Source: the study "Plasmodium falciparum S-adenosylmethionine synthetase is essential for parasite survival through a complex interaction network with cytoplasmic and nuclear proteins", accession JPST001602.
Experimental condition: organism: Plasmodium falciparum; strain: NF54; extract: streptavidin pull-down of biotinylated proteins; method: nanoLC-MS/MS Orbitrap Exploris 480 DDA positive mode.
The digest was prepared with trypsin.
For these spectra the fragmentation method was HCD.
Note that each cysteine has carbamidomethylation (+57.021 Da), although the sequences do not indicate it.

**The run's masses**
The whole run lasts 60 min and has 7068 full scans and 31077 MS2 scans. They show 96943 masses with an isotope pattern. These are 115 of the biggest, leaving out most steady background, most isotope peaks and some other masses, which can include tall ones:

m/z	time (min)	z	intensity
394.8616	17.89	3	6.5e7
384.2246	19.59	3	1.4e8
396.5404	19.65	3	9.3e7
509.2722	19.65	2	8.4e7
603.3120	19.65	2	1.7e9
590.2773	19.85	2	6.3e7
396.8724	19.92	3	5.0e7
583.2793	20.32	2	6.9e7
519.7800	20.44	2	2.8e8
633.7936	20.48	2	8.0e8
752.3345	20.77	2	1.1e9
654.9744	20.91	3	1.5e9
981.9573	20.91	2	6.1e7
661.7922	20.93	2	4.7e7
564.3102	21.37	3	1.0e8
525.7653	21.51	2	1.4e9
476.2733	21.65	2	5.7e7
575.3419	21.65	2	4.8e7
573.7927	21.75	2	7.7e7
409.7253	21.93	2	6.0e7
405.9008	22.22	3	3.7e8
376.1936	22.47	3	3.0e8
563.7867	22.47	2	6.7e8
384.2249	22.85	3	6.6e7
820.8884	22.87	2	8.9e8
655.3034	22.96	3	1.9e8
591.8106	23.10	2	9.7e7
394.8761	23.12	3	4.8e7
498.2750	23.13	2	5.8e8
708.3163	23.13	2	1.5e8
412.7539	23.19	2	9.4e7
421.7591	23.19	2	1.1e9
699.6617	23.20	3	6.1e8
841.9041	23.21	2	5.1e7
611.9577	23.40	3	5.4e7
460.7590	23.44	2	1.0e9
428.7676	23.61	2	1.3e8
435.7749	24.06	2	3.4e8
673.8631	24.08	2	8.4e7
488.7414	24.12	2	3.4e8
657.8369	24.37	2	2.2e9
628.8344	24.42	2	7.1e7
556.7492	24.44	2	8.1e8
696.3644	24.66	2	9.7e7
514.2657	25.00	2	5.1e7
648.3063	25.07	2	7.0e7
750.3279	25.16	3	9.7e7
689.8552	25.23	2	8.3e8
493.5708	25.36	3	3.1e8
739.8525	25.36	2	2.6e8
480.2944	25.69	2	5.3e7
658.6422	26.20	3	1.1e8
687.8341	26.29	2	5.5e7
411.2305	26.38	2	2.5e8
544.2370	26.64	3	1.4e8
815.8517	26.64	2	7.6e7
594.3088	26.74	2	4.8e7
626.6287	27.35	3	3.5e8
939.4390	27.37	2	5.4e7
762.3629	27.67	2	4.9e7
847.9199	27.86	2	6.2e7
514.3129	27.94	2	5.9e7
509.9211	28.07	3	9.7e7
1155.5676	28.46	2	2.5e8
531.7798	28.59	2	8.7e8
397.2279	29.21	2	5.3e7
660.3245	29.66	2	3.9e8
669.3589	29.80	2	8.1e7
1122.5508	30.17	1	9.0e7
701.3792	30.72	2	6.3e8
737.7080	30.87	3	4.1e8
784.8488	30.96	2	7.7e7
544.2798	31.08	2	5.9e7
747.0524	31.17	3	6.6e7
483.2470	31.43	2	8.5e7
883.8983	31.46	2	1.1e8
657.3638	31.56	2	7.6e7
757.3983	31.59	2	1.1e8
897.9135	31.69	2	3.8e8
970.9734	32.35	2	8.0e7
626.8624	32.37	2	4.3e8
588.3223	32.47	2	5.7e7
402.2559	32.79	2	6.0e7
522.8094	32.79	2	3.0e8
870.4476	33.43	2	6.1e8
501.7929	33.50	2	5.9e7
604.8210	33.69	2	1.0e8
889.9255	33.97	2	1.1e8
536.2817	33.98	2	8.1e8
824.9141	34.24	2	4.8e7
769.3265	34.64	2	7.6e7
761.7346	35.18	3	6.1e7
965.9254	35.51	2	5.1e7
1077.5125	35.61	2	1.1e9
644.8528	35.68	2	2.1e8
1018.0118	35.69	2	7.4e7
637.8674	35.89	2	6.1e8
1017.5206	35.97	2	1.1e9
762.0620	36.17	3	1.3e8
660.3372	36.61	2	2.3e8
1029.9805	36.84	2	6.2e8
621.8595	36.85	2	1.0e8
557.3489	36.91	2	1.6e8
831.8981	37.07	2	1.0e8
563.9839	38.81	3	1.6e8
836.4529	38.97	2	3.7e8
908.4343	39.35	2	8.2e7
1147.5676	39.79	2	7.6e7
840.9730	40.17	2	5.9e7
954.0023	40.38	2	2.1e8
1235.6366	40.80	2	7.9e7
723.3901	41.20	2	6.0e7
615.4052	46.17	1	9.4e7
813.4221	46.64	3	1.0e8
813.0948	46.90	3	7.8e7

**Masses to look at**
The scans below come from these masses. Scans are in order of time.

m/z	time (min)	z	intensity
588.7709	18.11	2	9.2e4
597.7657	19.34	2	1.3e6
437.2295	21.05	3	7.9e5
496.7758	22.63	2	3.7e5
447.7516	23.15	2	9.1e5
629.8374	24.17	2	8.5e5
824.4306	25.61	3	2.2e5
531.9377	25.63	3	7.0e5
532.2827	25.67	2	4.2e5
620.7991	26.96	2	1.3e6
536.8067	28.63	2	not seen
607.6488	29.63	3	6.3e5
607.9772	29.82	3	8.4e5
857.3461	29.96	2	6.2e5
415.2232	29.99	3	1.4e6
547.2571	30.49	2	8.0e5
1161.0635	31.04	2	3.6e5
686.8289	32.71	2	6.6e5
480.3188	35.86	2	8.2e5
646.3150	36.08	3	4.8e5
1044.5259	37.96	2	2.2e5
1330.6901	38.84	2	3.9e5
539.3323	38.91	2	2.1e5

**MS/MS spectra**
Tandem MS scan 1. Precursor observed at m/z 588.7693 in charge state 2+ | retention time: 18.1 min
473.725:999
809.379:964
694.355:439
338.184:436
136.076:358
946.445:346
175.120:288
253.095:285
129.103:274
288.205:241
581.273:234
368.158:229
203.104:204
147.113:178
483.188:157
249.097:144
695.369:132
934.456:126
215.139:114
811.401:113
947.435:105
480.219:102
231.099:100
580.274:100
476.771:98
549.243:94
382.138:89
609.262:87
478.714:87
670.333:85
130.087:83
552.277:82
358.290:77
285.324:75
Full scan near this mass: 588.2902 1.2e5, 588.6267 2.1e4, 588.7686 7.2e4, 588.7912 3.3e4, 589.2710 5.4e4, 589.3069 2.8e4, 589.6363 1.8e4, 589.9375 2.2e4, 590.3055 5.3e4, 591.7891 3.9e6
Interpreted peaks: 136.076 is imm(Y), 175.120 is y1, 203.104 is a2, 231.099 is b2, 253.095 is internal-HD, 338.184 is y2, 368.158 is b3, 382.138 is internal-EHD, 473.725 is y7++, 480.219 is internal-HDIN, 483.188 is b4, 581.273 is y4, 694.355 is y5, 809.379 is y6, 946.445 is y7
Peptide call: TEHDINEYR - confident, 99%

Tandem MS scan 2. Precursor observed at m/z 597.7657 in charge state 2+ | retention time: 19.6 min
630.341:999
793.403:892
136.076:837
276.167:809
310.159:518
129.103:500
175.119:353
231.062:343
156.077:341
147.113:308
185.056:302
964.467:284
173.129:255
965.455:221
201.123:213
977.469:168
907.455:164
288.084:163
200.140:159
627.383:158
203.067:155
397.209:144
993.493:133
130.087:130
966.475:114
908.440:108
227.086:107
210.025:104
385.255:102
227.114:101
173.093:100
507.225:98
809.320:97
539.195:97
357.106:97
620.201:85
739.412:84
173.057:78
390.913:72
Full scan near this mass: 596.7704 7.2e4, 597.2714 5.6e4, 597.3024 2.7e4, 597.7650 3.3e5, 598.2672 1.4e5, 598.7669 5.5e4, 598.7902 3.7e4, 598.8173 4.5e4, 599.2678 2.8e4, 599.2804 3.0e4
Interpreted peaks: 136.076 is imm(Y), 173.057 is internal-DG, 175.119 is y1, 203.067 is a2, 231.062 is b2, 276.167 is y2, 288.084 is b3, 397.209 is y4++, 630.341 is y3, 793.403 is y4, 907.455 is y5, 964.467 is y6
Peptide call: DDGNYK(bio)TR - fairly confident, 90%

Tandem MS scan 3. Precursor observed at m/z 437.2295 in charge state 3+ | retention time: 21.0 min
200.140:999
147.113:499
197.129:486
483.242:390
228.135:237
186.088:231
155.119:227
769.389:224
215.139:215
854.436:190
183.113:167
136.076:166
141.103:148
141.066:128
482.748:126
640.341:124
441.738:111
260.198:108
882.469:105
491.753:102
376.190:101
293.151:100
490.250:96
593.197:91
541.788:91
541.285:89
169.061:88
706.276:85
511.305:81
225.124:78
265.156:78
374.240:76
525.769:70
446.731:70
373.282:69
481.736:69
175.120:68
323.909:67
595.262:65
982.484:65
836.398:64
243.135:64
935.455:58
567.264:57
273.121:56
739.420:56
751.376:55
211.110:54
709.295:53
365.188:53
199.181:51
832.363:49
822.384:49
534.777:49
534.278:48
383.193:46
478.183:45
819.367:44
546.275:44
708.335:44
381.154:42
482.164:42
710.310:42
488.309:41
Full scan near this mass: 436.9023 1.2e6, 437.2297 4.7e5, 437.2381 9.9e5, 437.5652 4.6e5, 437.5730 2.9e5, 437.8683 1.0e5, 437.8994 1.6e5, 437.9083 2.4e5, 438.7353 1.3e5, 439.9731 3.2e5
Interpreted peaks: 147.113 is y1, 215.139 is a2, 225.124 is b2-H2O, 243.135 is b2, 260.198 is y2, 374.240 is y3, 376.190 is y6-H2O++, 381.154 is internal-EHN, 441.738 is y7++, 490.250 is y8-NH3++, 511.305 is y4, 525.769 is y9-NH3++, 534.278 is y9++, 534.777 is y9++ M+1, 640.341 is y5, 751.376 is y6-H2O, 769.389 is y6, 882.469 is y7
Peptide call: ELANLEEHNLK - confident, 99%

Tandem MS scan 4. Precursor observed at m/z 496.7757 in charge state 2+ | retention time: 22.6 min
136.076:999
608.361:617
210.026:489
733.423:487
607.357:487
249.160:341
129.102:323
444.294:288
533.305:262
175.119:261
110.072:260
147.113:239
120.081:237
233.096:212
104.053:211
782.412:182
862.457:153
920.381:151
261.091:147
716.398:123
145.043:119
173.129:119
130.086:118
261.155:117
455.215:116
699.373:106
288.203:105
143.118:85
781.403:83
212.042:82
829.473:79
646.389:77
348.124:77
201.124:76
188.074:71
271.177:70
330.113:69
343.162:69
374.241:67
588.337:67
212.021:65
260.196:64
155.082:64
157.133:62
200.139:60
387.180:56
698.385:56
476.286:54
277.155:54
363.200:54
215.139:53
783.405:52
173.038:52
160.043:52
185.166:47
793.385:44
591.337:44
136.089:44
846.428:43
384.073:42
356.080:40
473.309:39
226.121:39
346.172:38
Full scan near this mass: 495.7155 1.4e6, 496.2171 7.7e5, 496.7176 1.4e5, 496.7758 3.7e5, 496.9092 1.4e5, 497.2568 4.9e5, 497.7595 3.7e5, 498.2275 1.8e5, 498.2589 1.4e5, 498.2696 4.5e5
Interpreted peaks: 129.102 is y1-H2O, 130.086 is y1-NH3, 136.076 is imm(Y), 147.113 is y1, 249.160 is a2, 261.155 is y2, 277.155 is b2, 343.162 is internal-QDV, 374.241 is y3, 473.309 is y4, 588.337 is y5, 698.385 is y6-H2O, 699.373 is y6-NH3, 716.398 is y6, 829.473 is y7, 846.428 is b7
Peptide call: YLQDVINK - confident, 99%

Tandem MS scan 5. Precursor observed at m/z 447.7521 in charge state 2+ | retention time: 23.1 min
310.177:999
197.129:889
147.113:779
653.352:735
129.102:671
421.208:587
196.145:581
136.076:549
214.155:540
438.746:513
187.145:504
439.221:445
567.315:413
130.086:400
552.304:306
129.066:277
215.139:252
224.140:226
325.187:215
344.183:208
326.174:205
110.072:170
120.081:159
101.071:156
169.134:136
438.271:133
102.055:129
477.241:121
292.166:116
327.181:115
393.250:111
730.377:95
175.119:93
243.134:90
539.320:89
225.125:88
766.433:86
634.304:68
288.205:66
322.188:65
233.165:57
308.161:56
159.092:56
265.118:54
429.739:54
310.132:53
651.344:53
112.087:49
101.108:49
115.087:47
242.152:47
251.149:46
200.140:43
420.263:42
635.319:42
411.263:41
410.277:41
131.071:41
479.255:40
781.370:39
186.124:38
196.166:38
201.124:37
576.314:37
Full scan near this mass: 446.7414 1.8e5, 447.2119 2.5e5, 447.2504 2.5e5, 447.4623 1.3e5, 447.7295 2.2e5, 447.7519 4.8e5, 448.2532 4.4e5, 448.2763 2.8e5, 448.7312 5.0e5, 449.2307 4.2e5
Interpreted peaks: 101.071 is a1, 101.108 is imm(K), 102.055 is imm(E), 129.102 is y1-H2O, 130.086 is y1-NH3, 136.076 is imm(Y), 147.113 is y1, 187.145 is internal-IT-CO, 197.129 is internal-IT-H2O, 214.155 is a2, 215.139 is internal-IT, 224.140 is b2-H2O, 225.125 is b2-NH3, 242.152 is b2, 243.134 is internal-IE, 292.166 is y2-H2O, 310.177 is y2, 325.187 is b3-H2O, 326.174 is b3-NH3, 327.181 is y5++, 344.183 is internal-TIE, 421.208 is y3-H2O, 438.271 is b4-H2O, 438.746 is p-H2O++, 439.221 is y3, 552.304 is y4, 567.315 is b5-H2O, 653.352 is y5, 730.377 is b6-H2O, 766.433 is y6
Peptide call: QITIEYK - fairly confident, 85%; or QITLEYK - doubtful, 15%

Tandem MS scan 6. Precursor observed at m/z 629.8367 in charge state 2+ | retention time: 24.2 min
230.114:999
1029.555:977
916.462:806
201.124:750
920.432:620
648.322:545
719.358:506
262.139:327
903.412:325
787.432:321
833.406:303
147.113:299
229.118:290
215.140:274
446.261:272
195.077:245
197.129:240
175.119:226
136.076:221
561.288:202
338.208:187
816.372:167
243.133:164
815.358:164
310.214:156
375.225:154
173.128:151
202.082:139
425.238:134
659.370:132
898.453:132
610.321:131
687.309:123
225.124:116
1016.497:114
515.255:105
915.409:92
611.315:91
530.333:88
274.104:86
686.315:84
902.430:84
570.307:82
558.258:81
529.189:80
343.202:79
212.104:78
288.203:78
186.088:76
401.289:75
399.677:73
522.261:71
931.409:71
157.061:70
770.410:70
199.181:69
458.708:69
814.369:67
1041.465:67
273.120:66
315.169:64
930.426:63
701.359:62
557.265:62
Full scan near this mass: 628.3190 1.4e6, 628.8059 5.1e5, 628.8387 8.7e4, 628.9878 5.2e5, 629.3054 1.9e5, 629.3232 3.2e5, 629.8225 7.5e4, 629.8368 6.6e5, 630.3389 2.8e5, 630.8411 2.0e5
Interpreted peaks: 175.119 is y1, 212.104 is b2-H2O, 230.114 is b2, 288.203 is y2, 343.202 is b3, 401.289 is y3, 530.333 is y4, 570.307 is y9-H2O++, 659.370 is y5, 770.410 is y6-NH3, 787.432 is y6, 898.453 is y7-H2O, 916.462 is y7, 1029.555 is y8
Peptide call: TQIEQEEILR - confident, 99%

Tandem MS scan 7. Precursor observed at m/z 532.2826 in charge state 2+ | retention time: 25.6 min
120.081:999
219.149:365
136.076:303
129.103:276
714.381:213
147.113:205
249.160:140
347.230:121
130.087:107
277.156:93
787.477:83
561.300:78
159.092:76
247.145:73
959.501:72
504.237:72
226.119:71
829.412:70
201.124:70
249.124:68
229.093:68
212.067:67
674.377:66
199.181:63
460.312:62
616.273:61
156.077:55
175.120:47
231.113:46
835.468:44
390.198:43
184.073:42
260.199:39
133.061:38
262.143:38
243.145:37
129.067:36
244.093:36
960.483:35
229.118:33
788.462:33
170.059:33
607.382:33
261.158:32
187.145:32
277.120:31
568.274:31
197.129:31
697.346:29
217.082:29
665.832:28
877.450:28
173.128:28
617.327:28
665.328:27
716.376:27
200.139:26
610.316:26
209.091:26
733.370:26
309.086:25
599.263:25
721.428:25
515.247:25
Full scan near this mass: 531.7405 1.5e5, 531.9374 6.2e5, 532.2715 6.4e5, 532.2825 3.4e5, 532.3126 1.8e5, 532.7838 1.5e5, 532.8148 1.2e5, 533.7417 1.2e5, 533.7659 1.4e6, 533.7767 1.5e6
Interpreted peaks: 120.081 is imm(F), 129.103 is y1-H2O, 130.087 is y1-NH3, 147.113 is y1, 212.067 is b2-NH3, 229.093 is b2, 260.199 is y2, 347.230 is y3, 460.312 is y4, 607.382 is y5, 721.428 is y6, 835.468 is y7
Peptide call: NNNNFISLK - confident, 99%

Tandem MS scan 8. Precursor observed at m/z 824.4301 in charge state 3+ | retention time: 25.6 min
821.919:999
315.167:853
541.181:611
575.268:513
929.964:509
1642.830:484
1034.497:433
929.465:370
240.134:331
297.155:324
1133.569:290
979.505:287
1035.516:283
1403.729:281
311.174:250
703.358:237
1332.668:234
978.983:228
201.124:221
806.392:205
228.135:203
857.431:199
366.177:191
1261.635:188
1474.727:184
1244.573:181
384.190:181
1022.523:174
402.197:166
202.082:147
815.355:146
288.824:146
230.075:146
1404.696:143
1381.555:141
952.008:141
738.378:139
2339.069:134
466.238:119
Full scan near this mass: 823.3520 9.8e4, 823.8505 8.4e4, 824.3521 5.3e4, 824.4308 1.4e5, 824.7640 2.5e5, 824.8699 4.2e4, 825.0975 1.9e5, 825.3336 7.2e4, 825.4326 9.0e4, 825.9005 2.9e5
Interpreted peaks: 201.124 is b2, 202.082 is internal-SN, 228.135 is internal-NL, 240.134 is internal-APA, 297.155 is b3-H2O, 311.174 is internal-APAA, 315.167 is b3, 402.197 is internal-SNLS, 575.268 is y5, 703.358 is y6, 821.919 is y16++, 857.431 is y17++, 929.465 is y19++, 929.964 is y19++ M+1, 978.983 is y20++, 979.505 is b11-H2O, 1022.523 is y21++, 1034.497 is y9, 1133.569 is y10, 1261.635 is y11, 1332.668 is y12, 1474.727 is y14, 1642.830 is y16
Peptide call: LSNLSVGSAPAAAAQVTTEKPSEDK - confident, 99%

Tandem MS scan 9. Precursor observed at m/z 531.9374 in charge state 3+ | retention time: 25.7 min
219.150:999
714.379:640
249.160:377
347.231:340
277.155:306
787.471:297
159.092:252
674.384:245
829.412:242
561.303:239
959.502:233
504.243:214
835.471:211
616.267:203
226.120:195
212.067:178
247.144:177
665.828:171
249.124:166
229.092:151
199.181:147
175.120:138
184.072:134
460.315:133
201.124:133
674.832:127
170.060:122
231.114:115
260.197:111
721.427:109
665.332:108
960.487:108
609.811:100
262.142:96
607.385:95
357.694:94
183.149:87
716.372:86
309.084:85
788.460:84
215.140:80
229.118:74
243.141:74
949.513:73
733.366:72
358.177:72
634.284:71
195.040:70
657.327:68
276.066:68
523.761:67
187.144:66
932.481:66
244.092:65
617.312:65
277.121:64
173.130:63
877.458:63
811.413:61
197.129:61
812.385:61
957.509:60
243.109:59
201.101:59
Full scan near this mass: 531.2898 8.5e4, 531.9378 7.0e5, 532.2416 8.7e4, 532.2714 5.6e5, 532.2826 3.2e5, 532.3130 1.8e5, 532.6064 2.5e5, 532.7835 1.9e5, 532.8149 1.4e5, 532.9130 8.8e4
Interpreted peaks: 219.150 is a2, 247.144 is b2, 262.142 is y2, 357.694 is y6++, 358.177 is b3-H2O, 504.243 is y4, 609.811 is y10++, 665.332 is y11-H2O++, 665.828 is y11-NH3++, 714.379 is y6, 812.385 is y7-NH3, 829.412 is y7, 957.509 is y8
Peptide call: FVEFNKDPLNQDK - confident, 99%
Probable second peptide in the scan: NNNNFISLK, 2+, precursor 532.28. Ions: 229.092 is b2, 260.197 is y2, 347.231 is y3, 460.315 is y4, 607.385 is y5, 721.427 is y6, 835.471 is y7, 949.513 is y8

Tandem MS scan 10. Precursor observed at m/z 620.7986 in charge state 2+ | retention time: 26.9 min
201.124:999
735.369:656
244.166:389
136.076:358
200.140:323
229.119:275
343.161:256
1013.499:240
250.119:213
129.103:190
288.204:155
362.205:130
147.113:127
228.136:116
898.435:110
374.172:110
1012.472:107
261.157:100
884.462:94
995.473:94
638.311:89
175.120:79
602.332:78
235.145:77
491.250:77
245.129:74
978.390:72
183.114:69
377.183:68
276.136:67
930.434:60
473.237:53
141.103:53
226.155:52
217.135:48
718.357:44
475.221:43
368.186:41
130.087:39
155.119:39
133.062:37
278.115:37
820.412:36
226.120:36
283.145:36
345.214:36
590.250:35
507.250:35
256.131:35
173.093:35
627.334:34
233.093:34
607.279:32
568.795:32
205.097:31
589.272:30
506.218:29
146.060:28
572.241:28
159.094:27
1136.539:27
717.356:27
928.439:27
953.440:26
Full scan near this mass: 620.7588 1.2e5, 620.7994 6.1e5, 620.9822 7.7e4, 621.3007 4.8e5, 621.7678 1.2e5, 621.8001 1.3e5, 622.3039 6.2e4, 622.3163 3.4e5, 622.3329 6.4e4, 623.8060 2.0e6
Interpreted peaks: 129.103 is y1-H2O, 130.087 is y1-NH3, 136.076 is imm(Y), 147.113 is y1, 200.140 is internal-IN-CO, 201.124 is a2, 217.135 is internal-PF-CO, 228.136 is internal-IN, 229.119 is b2, 245.129 is internal-PF, 250.119 is internal-NY-CO, 261.157 is y2, 278.115 is internal-NY, 343.161 is b3, 362.205 is y3, 368.186 is y6++, 374.172 is internal-PFE, 473.237 is y4-H2O, 475.221 is internal-PFET, 491.250 is y4, 506.218 is b4, 638.311 is y5, 717.356 is y6-H2O, 735.369 is y6, 898.435 is y7, 1012.472 is y8
Peptide call: DINYPFETNK - confident, 99%

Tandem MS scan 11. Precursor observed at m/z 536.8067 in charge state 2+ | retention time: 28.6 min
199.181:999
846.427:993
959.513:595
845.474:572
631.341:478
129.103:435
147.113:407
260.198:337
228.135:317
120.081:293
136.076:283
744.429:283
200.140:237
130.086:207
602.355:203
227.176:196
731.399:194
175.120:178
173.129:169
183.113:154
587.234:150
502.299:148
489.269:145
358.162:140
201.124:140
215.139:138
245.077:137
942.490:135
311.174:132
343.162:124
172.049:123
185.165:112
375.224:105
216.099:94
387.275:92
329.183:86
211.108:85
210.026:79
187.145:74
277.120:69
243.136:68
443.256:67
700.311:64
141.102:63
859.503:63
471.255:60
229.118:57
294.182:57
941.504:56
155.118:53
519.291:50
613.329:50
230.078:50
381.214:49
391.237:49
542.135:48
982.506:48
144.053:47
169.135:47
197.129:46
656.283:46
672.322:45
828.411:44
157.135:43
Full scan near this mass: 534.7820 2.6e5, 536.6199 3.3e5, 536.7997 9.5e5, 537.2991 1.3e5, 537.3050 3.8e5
Interpreted peaks: 175.120 is y1, 200.140 is a2, 211.108 is b2-NH3, 228.135 is b2, 311.174 is b3-H2O, 329.183 is b3, 358.162 is internal-IED, 387.275 is y3, 471.255 is y8-H2O++, 502.299 is y4, 613.329 is y5-H2O, 631.341 is y5, 744.429 is y6, 845.474 is y7, 941.504 is y8-H2O, 942.490 is y8-NH3, 959.513 is y8
Peptide call: INTIEDIVR - confident, 99%
Probable second peptide in the scan: LLDEINDLK, 2+, precursor 536.80. Ions: 147.113 is y1, 227.176 is b2, 260.198 is y2, 375.224 is y3, 489.269 is y4, 602.355 is y5, 731.399 is y6, 846.427 is y7

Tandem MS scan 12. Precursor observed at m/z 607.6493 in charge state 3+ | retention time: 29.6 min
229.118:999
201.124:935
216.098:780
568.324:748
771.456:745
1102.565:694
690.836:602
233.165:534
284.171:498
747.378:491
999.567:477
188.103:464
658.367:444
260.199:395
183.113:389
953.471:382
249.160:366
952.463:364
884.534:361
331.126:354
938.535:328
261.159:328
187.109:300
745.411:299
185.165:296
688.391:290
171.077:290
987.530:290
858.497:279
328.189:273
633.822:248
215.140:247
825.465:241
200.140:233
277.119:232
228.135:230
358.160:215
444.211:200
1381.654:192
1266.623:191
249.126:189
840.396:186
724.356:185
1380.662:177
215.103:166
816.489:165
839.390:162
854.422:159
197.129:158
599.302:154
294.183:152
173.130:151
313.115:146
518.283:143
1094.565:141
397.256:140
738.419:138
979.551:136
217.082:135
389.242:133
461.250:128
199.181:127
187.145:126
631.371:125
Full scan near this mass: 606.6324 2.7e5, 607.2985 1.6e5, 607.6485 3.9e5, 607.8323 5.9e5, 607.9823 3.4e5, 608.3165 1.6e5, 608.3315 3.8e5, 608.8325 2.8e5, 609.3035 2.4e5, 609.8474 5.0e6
Interpreted peaks: 187.145 is y3++, 201.124 is a2, 229.118 is b2, 260.199 is y2, 328.189 is b3, 444.211 is internal-KEEG, 633.822 is y11++, 688.391 is y6, 690.836 is y12++, 747.378 is y13++, 816.489 is y7, 854.422 is y15++, 979.551 is y8, 1094.565 is y9, 1266.623 is y11, 1380.662 is y12, 1381.654 is y12 M+1
Peptide call: LDVLNGDDYKEEGILK - confident, 99%

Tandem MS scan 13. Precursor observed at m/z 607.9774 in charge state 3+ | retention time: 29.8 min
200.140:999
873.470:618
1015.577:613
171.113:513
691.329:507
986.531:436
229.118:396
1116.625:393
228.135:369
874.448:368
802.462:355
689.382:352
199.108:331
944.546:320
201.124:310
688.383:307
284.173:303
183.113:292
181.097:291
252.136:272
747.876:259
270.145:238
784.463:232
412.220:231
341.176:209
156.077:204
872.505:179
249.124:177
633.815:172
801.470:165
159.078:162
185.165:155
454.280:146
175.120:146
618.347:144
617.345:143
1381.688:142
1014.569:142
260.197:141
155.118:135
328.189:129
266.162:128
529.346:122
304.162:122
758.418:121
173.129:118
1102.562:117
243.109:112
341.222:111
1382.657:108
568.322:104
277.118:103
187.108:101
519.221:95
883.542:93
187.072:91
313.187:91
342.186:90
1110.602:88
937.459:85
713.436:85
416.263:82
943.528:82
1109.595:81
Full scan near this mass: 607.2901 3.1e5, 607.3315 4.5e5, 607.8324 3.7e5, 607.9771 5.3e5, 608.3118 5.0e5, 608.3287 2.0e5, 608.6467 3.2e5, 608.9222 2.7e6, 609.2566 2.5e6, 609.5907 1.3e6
Against scan 12, this peptide measures about 0.98 Da heavier. The peaks in common include scan 12's b2, b3, y2, y6 and y11++. Shifted by that mass, divided by the ion's charge: that scan's y12++ to 691.329, y13++ to 747.876.
Interpreted peaks: 201.124 is a2, 229.118 is b2, 260.197 is y2, 328.189 is b3, 633.815 is y11++, 688.383 is y6, 691.329 is y12++, 747.876 is y13++
Peptide call: LDVLN(deam)GDDYKEEGILK - fairly confident, 85%

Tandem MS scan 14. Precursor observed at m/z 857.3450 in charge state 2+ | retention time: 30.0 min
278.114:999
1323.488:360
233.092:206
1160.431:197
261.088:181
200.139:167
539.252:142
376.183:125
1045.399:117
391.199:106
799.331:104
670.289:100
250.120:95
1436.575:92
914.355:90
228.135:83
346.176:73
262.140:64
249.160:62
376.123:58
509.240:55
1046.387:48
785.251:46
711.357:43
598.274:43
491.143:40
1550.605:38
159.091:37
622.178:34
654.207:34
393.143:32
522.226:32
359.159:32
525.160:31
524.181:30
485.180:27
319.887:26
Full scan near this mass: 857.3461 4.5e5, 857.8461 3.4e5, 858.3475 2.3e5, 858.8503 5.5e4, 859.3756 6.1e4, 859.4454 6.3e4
Interpreted peaks: 200.139 is internal-NI-CO, 228.135 is internal-NI, 250.120 is a2, 261.088 is b2-NH3, 262.140 is y2, 278.114 is b2, 359.159 is y3-NH3, 376.183 is y3, 391.199 is b3, 393.143 is internal-YND, 491.143 is internal-DMDE, 522.226 is y4-NH3, 524.181 is internal-MYND, 539.252 is y4, 670.289 is y5, 799.331 is y6, 914.355 is y7, 1045.399 is y8, 1160.431 is y9, 1323.488 is y10, 1436.575 is y11, 1550.605 is y12
Peptide call: YNIYDMDEMYNDK - confident, 99%

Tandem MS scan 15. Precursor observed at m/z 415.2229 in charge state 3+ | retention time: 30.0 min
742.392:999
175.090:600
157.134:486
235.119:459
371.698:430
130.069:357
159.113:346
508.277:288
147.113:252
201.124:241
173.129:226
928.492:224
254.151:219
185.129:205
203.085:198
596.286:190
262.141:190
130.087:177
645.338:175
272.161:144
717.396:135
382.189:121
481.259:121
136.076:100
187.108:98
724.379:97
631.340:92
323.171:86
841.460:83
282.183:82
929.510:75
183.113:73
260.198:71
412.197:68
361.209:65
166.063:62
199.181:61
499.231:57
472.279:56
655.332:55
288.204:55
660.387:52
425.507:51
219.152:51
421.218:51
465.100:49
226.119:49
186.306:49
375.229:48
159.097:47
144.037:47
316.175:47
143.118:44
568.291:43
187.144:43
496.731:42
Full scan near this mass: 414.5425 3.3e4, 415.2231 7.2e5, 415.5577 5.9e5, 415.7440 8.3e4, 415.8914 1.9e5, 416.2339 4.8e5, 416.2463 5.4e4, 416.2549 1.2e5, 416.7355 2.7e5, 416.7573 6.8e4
Interpreted peaks: 130.087 is y1-NH3, 147.113 is y1, 157.134 is internal-AL-CO, 159.113 is internal-SV-CO, 173.129 is internal-LS-CO, 175.090 is a2, 183.113 is internal-LS-H2O, 185.129 is internal-AL, 187.108 is internal-SV, 201.124 is internal-LS, 203.085 is b2, 235.119 is internal-PH, 254.151 is internal-ALS-H2O, 262.141 is y2, 272.161 is internal-ALS, 316.175 is b3, 323.171 is y5++, 361.209 is y3, 371.698 is y6++, 382.189 is internal-PHF, 421.218 is internal-SVPH, 481.259 is internal-VPHF, 499.231 is internal-HFVD, 508.277 is y4, 596.286 is internal-PHFVD, 645.338 is y5, 724.379 is y6-H2O, 742.392 is y6, 841.460 is y7, 928.492 is y8
Peptide call: MALSVPHFVDK - confident, 99%

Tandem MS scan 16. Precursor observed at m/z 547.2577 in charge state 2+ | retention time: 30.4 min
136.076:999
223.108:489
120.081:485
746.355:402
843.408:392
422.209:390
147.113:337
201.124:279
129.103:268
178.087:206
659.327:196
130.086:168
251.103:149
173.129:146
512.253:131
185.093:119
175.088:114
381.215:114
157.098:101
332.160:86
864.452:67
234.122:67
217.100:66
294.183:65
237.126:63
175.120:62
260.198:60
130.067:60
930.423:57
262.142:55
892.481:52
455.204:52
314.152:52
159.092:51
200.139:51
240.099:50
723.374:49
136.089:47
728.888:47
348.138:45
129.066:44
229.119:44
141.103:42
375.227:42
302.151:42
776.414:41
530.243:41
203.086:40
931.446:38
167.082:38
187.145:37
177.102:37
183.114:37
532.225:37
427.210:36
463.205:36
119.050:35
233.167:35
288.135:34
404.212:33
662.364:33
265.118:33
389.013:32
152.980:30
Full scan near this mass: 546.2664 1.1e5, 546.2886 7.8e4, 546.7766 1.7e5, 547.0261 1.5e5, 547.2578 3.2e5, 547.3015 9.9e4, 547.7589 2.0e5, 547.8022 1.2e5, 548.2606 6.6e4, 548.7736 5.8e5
Interpreted peaks: 120.081 is imm(F), 129.103 is y1-H2O, 130.086 is y1-NH3, 136.076 is imm(Y), 147.113 is y1, 157.098 is internal-SP-CO, 167.082 is internal-SP-H2O, 185.093 is internal-SP, 223.108 is a2, 251.103 is b2, 294.183 is y2, 314.152 is internal-PSF-H2O, 332.160 is internal-PSF, 381.215 is y3, 422.209 is y7++, 463.205 is internal-PSFM, 512.253 is y4, 659.327 is y5, 746.355 is y6, 843.408 is y7
Peptide call: YSPSFMSFK - confident, 99%

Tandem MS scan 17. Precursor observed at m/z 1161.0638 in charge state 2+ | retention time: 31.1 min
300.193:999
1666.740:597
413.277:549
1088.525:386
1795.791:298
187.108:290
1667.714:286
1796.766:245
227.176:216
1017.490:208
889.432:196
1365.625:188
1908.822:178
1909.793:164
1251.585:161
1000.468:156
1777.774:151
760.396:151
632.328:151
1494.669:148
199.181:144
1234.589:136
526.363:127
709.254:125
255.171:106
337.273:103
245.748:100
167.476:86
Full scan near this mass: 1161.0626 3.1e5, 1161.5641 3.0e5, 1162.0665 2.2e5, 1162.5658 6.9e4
Interpreted peaks: 187.108 is b2, 199.181 is internal-IL-CO, 227.176 is internal-IL, 300.193 is b3, 413.277 is b4, 526.363 is b5, 632.328 is y5, 760.396 is y6, 889.432 is y7, 1000.468 is y8-NH3, 1017.490 is y8, 1088.525 is y9, 1251.585 is y10, 1365.625 is y11, 1494.669 is y12, 1666.740 is y14, 1777.774 is y15-H2O, 1795.791 is y15, 1908.822 is y16
Peptide call: SVILLEGDENYAQEQENLEK - confident, 99%

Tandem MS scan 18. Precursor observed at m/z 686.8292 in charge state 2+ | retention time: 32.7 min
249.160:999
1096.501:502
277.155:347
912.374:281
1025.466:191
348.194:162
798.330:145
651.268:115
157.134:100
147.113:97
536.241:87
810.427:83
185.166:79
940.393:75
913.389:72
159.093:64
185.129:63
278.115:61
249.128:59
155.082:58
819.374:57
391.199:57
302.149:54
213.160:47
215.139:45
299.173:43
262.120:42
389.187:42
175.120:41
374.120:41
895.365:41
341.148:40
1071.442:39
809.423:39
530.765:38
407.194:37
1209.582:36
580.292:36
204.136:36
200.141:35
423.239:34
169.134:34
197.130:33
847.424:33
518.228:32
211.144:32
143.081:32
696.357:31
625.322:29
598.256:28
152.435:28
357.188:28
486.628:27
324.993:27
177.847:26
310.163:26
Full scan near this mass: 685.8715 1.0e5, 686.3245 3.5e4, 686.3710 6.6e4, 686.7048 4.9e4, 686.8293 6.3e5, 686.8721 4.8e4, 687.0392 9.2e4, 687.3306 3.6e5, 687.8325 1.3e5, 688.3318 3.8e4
Interpreted peaks: 147.113 is y1, 157.134 is internal-IA-CO, 185.129 is internal-IA, 249.160 is a2, 262.120 is internal-NF, 277.155 is b2, 299.173 is internal-ALN, 348.194 is b3, 374.120 is internal-DEE, 389.187 is y3-H2O, 407.194 is y3, 518.228 is y4-H2O, 536.241 is y4, 651.268 is y5, 798.330 is y6, 895.365 is y7-NH3, 912.374 is y7, 1025.466 is y8, 1096.501 is y9, 1209.582 is y10
Peptide call: YIALNFDEEMK - confident, 99%

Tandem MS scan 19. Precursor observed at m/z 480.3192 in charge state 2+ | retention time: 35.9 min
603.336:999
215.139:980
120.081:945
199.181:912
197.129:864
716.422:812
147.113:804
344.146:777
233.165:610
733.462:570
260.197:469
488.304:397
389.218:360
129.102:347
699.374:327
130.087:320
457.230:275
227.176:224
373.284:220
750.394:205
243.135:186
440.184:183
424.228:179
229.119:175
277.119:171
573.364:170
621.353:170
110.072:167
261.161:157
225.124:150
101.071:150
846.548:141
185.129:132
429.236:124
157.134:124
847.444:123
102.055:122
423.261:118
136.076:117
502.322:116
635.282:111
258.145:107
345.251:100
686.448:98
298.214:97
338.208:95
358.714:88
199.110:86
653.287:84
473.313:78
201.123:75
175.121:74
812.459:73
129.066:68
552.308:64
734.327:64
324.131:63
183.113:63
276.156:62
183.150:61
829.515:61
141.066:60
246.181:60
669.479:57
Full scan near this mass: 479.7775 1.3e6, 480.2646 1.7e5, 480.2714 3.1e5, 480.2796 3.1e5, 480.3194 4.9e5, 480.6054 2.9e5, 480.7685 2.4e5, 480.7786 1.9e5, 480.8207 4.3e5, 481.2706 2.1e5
Interpreted peaks: 101.071 is imm(Q), 120.081 is imm(F), 129.102 is y1-H2O, 130.087 is y1-NH3, 147.113 is y1, 199.181 is a2, 227.176 is b2, 246.181 is y2, 345.251 is y3, 389.218 is internal-FLQ, 473.313 is y4, 733.462 is y6, 829.515 is y7-NH3, 846.548 is y7
Peptide call: IIFLQVVK - confident, 99%
Probable second peptide in the scan: EGHVETVLALLEK, 3+, precursor 479.94. Ions: 276.156 is y2, 324.131 is b3, 502.322 is y4, 573.364 is y5, 686.448 is y6

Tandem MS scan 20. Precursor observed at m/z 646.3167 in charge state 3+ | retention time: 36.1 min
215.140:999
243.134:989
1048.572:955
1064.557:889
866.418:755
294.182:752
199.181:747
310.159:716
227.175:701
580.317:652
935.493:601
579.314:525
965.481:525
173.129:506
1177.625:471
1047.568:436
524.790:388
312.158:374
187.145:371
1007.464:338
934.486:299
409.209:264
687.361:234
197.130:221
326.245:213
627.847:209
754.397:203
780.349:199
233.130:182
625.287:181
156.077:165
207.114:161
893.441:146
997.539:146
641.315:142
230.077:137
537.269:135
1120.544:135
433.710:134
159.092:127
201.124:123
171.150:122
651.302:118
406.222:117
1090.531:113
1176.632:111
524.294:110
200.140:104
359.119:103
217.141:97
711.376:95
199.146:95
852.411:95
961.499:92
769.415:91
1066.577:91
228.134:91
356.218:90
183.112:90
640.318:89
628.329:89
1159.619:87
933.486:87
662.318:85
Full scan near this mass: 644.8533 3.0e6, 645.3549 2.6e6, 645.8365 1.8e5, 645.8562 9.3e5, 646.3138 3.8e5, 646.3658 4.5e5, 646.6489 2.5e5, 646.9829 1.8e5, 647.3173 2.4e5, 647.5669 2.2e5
Interpreted peaks: 156.077 is y1, 187.145 is a2, 197.130 is b2-H2O, 215.140 is b2, 406.222 is y3, 537.269 is y4, 640.318 is p-H2O+++, 651.302 is y5, 780.349 is y6, 893.441 is y7, 1007.464 is y8, 1120.544 is y9
Peptide call: LTLEDNMINLENMHLH - confident, 99%

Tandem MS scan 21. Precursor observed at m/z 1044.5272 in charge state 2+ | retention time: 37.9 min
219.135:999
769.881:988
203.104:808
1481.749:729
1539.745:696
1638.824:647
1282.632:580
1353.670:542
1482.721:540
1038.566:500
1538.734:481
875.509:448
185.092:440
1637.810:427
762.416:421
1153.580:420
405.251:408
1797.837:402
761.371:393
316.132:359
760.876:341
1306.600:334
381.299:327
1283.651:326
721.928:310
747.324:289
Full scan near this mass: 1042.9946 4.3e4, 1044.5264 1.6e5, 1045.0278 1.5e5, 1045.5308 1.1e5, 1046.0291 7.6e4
Interpreted peaks: 185.092 is internal-TT-H2O, 203.104 is internal-TT, 219.135 is y2, 405.251 is b3, 760.876 is b13-H2O++, 761.371 is b13-NH3++, 762.416 is b6, 769.881 is b13++, 875.509 is b7, 1038.566 is b8, 1153.580 is b9, 1282.632 is b10, 1353.670 is b11, 1481.749 is b12, 1538.734 is b13, 1539.745 is b13 M+1, 1637.810 is b14, 1638.824 is b14 M+1
Peptide call: KYITQQLYDEAQGVMTTV - confident, 99%

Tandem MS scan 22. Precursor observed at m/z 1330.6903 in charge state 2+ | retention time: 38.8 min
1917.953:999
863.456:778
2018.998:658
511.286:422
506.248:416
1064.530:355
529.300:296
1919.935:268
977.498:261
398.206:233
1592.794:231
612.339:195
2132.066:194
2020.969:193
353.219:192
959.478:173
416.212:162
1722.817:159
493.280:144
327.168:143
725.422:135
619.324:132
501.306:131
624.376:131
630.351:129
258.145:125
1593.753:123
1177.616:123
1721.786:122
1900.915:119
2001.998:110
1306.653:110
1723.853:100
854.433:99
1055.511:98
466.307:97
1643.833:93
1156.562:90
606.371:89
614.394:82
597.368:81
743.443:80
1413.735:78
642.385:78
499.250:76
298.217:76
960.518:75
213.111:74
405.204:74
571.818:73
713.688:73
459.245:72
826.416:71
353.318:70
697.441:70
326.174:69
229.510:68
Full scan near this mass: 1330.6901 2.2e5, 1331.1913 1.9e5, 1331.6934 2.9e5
Interpreted peaks: 258.145 is y2-H2O, 326.174 is internal-PVE, 327.168 is b4-H2O, 398.206 is b5-H2O, 405.204 is y3, 416.212 is b5, 501.306 is a6, 506.248 is y4, 511.286 is b6-H2O, 529.300 is b6, 614.394 is a7, 624.376 is b7-H2O, 642.385 is b7, 725.422 is b8-H2O, 863.456 is y7, 959.478 is y17++, 977.498 is y8, 1064.530 is y9, 1177.616 is y10, 1306.653 is y11, 1592.794 is y14, 1900.915 is y17-NH3, 1917.953 is y17, 2018.998 is y18, 2132.066 is y19
Peptide call: GTSVALITPVEGTQEISNPFITEEK - confident, 99%

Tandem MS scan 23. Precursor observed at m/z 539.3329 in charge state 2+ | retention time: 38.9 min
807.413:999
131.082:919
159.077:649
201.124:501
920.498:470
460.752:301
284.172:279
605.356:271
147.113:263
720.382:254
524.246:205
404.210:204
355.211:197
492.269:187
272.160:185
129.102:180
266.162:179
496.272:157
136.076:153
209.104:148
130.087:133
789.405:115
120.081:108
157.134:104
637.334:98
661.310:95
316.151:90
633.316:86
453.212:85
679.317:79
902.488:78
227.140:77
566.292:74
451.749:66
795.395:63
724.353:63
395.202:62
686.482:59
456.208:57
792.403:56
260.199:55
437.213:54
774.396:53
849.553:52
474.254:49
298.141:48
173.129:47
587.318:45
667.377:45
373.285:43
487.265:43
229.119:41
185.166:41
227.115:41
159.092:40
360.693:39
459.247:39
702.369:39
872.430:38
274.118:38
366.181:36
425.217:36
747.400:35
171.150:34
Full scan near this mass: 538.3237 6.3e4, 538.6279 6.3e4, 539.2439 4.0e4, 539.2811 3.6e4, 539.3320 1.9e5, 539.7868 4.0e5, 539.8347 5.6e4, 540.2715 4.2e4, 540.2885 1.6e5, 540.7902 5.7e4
Interpreted peaks: 129.102 is y1-H2O, 130.087 is y1-NH3, 136.076 is imm(Y), 147.113 is y1, 201.124 is a2, 229.119 is b2, 260.199 is y2, 373.285 is y3, 686.482 is y6, 849.553 is y7
Peptide call: DIYTIVLLK - leaning, 75%

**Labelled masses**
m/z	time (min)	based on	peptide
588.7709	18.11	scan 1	TEHDINEYR
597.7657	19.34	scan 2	DDGNYK(bio)TR
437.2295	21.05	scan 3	ELANLEEHNLK
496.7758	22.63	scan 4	YLQDVINK
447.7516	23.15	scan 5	QITIEYK
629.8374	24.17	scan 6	TQIEQEEILR
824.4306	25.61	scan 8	LSNLSVGSAPAAAAQVTTEKPSEDK
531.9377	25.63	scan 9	FVEFNKDPLNQDK
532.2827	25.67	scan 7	NNNNFISLK
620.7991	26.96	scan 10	DINYPFETNK
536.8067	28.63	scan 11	INTIEDIVR
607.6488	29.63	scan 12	LDVLNGDDYKEEGILK
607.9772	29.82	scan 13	LDVLN(deam)GDDYKEEGILK
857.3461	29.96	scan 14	YNIYDMDEMYNDK
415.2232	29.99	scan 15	MALSVPHFVDK
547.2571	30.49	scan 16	YSPSFMSFK
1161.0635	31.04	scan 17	SVILLEGDENYAQEQENLEK
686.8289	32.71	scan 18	YIALNFDEEMK
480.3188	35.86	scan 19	IIFLQVVK
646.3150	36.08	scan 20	LTLEDNMINLENMHLH
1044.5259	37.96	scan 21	KYITQQLYDEAQGVMTTV
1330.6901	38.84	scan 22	GTSVALITPVEGTQEISNPFITEEK
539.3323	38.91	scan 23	DIYTIVLLK (uncertain)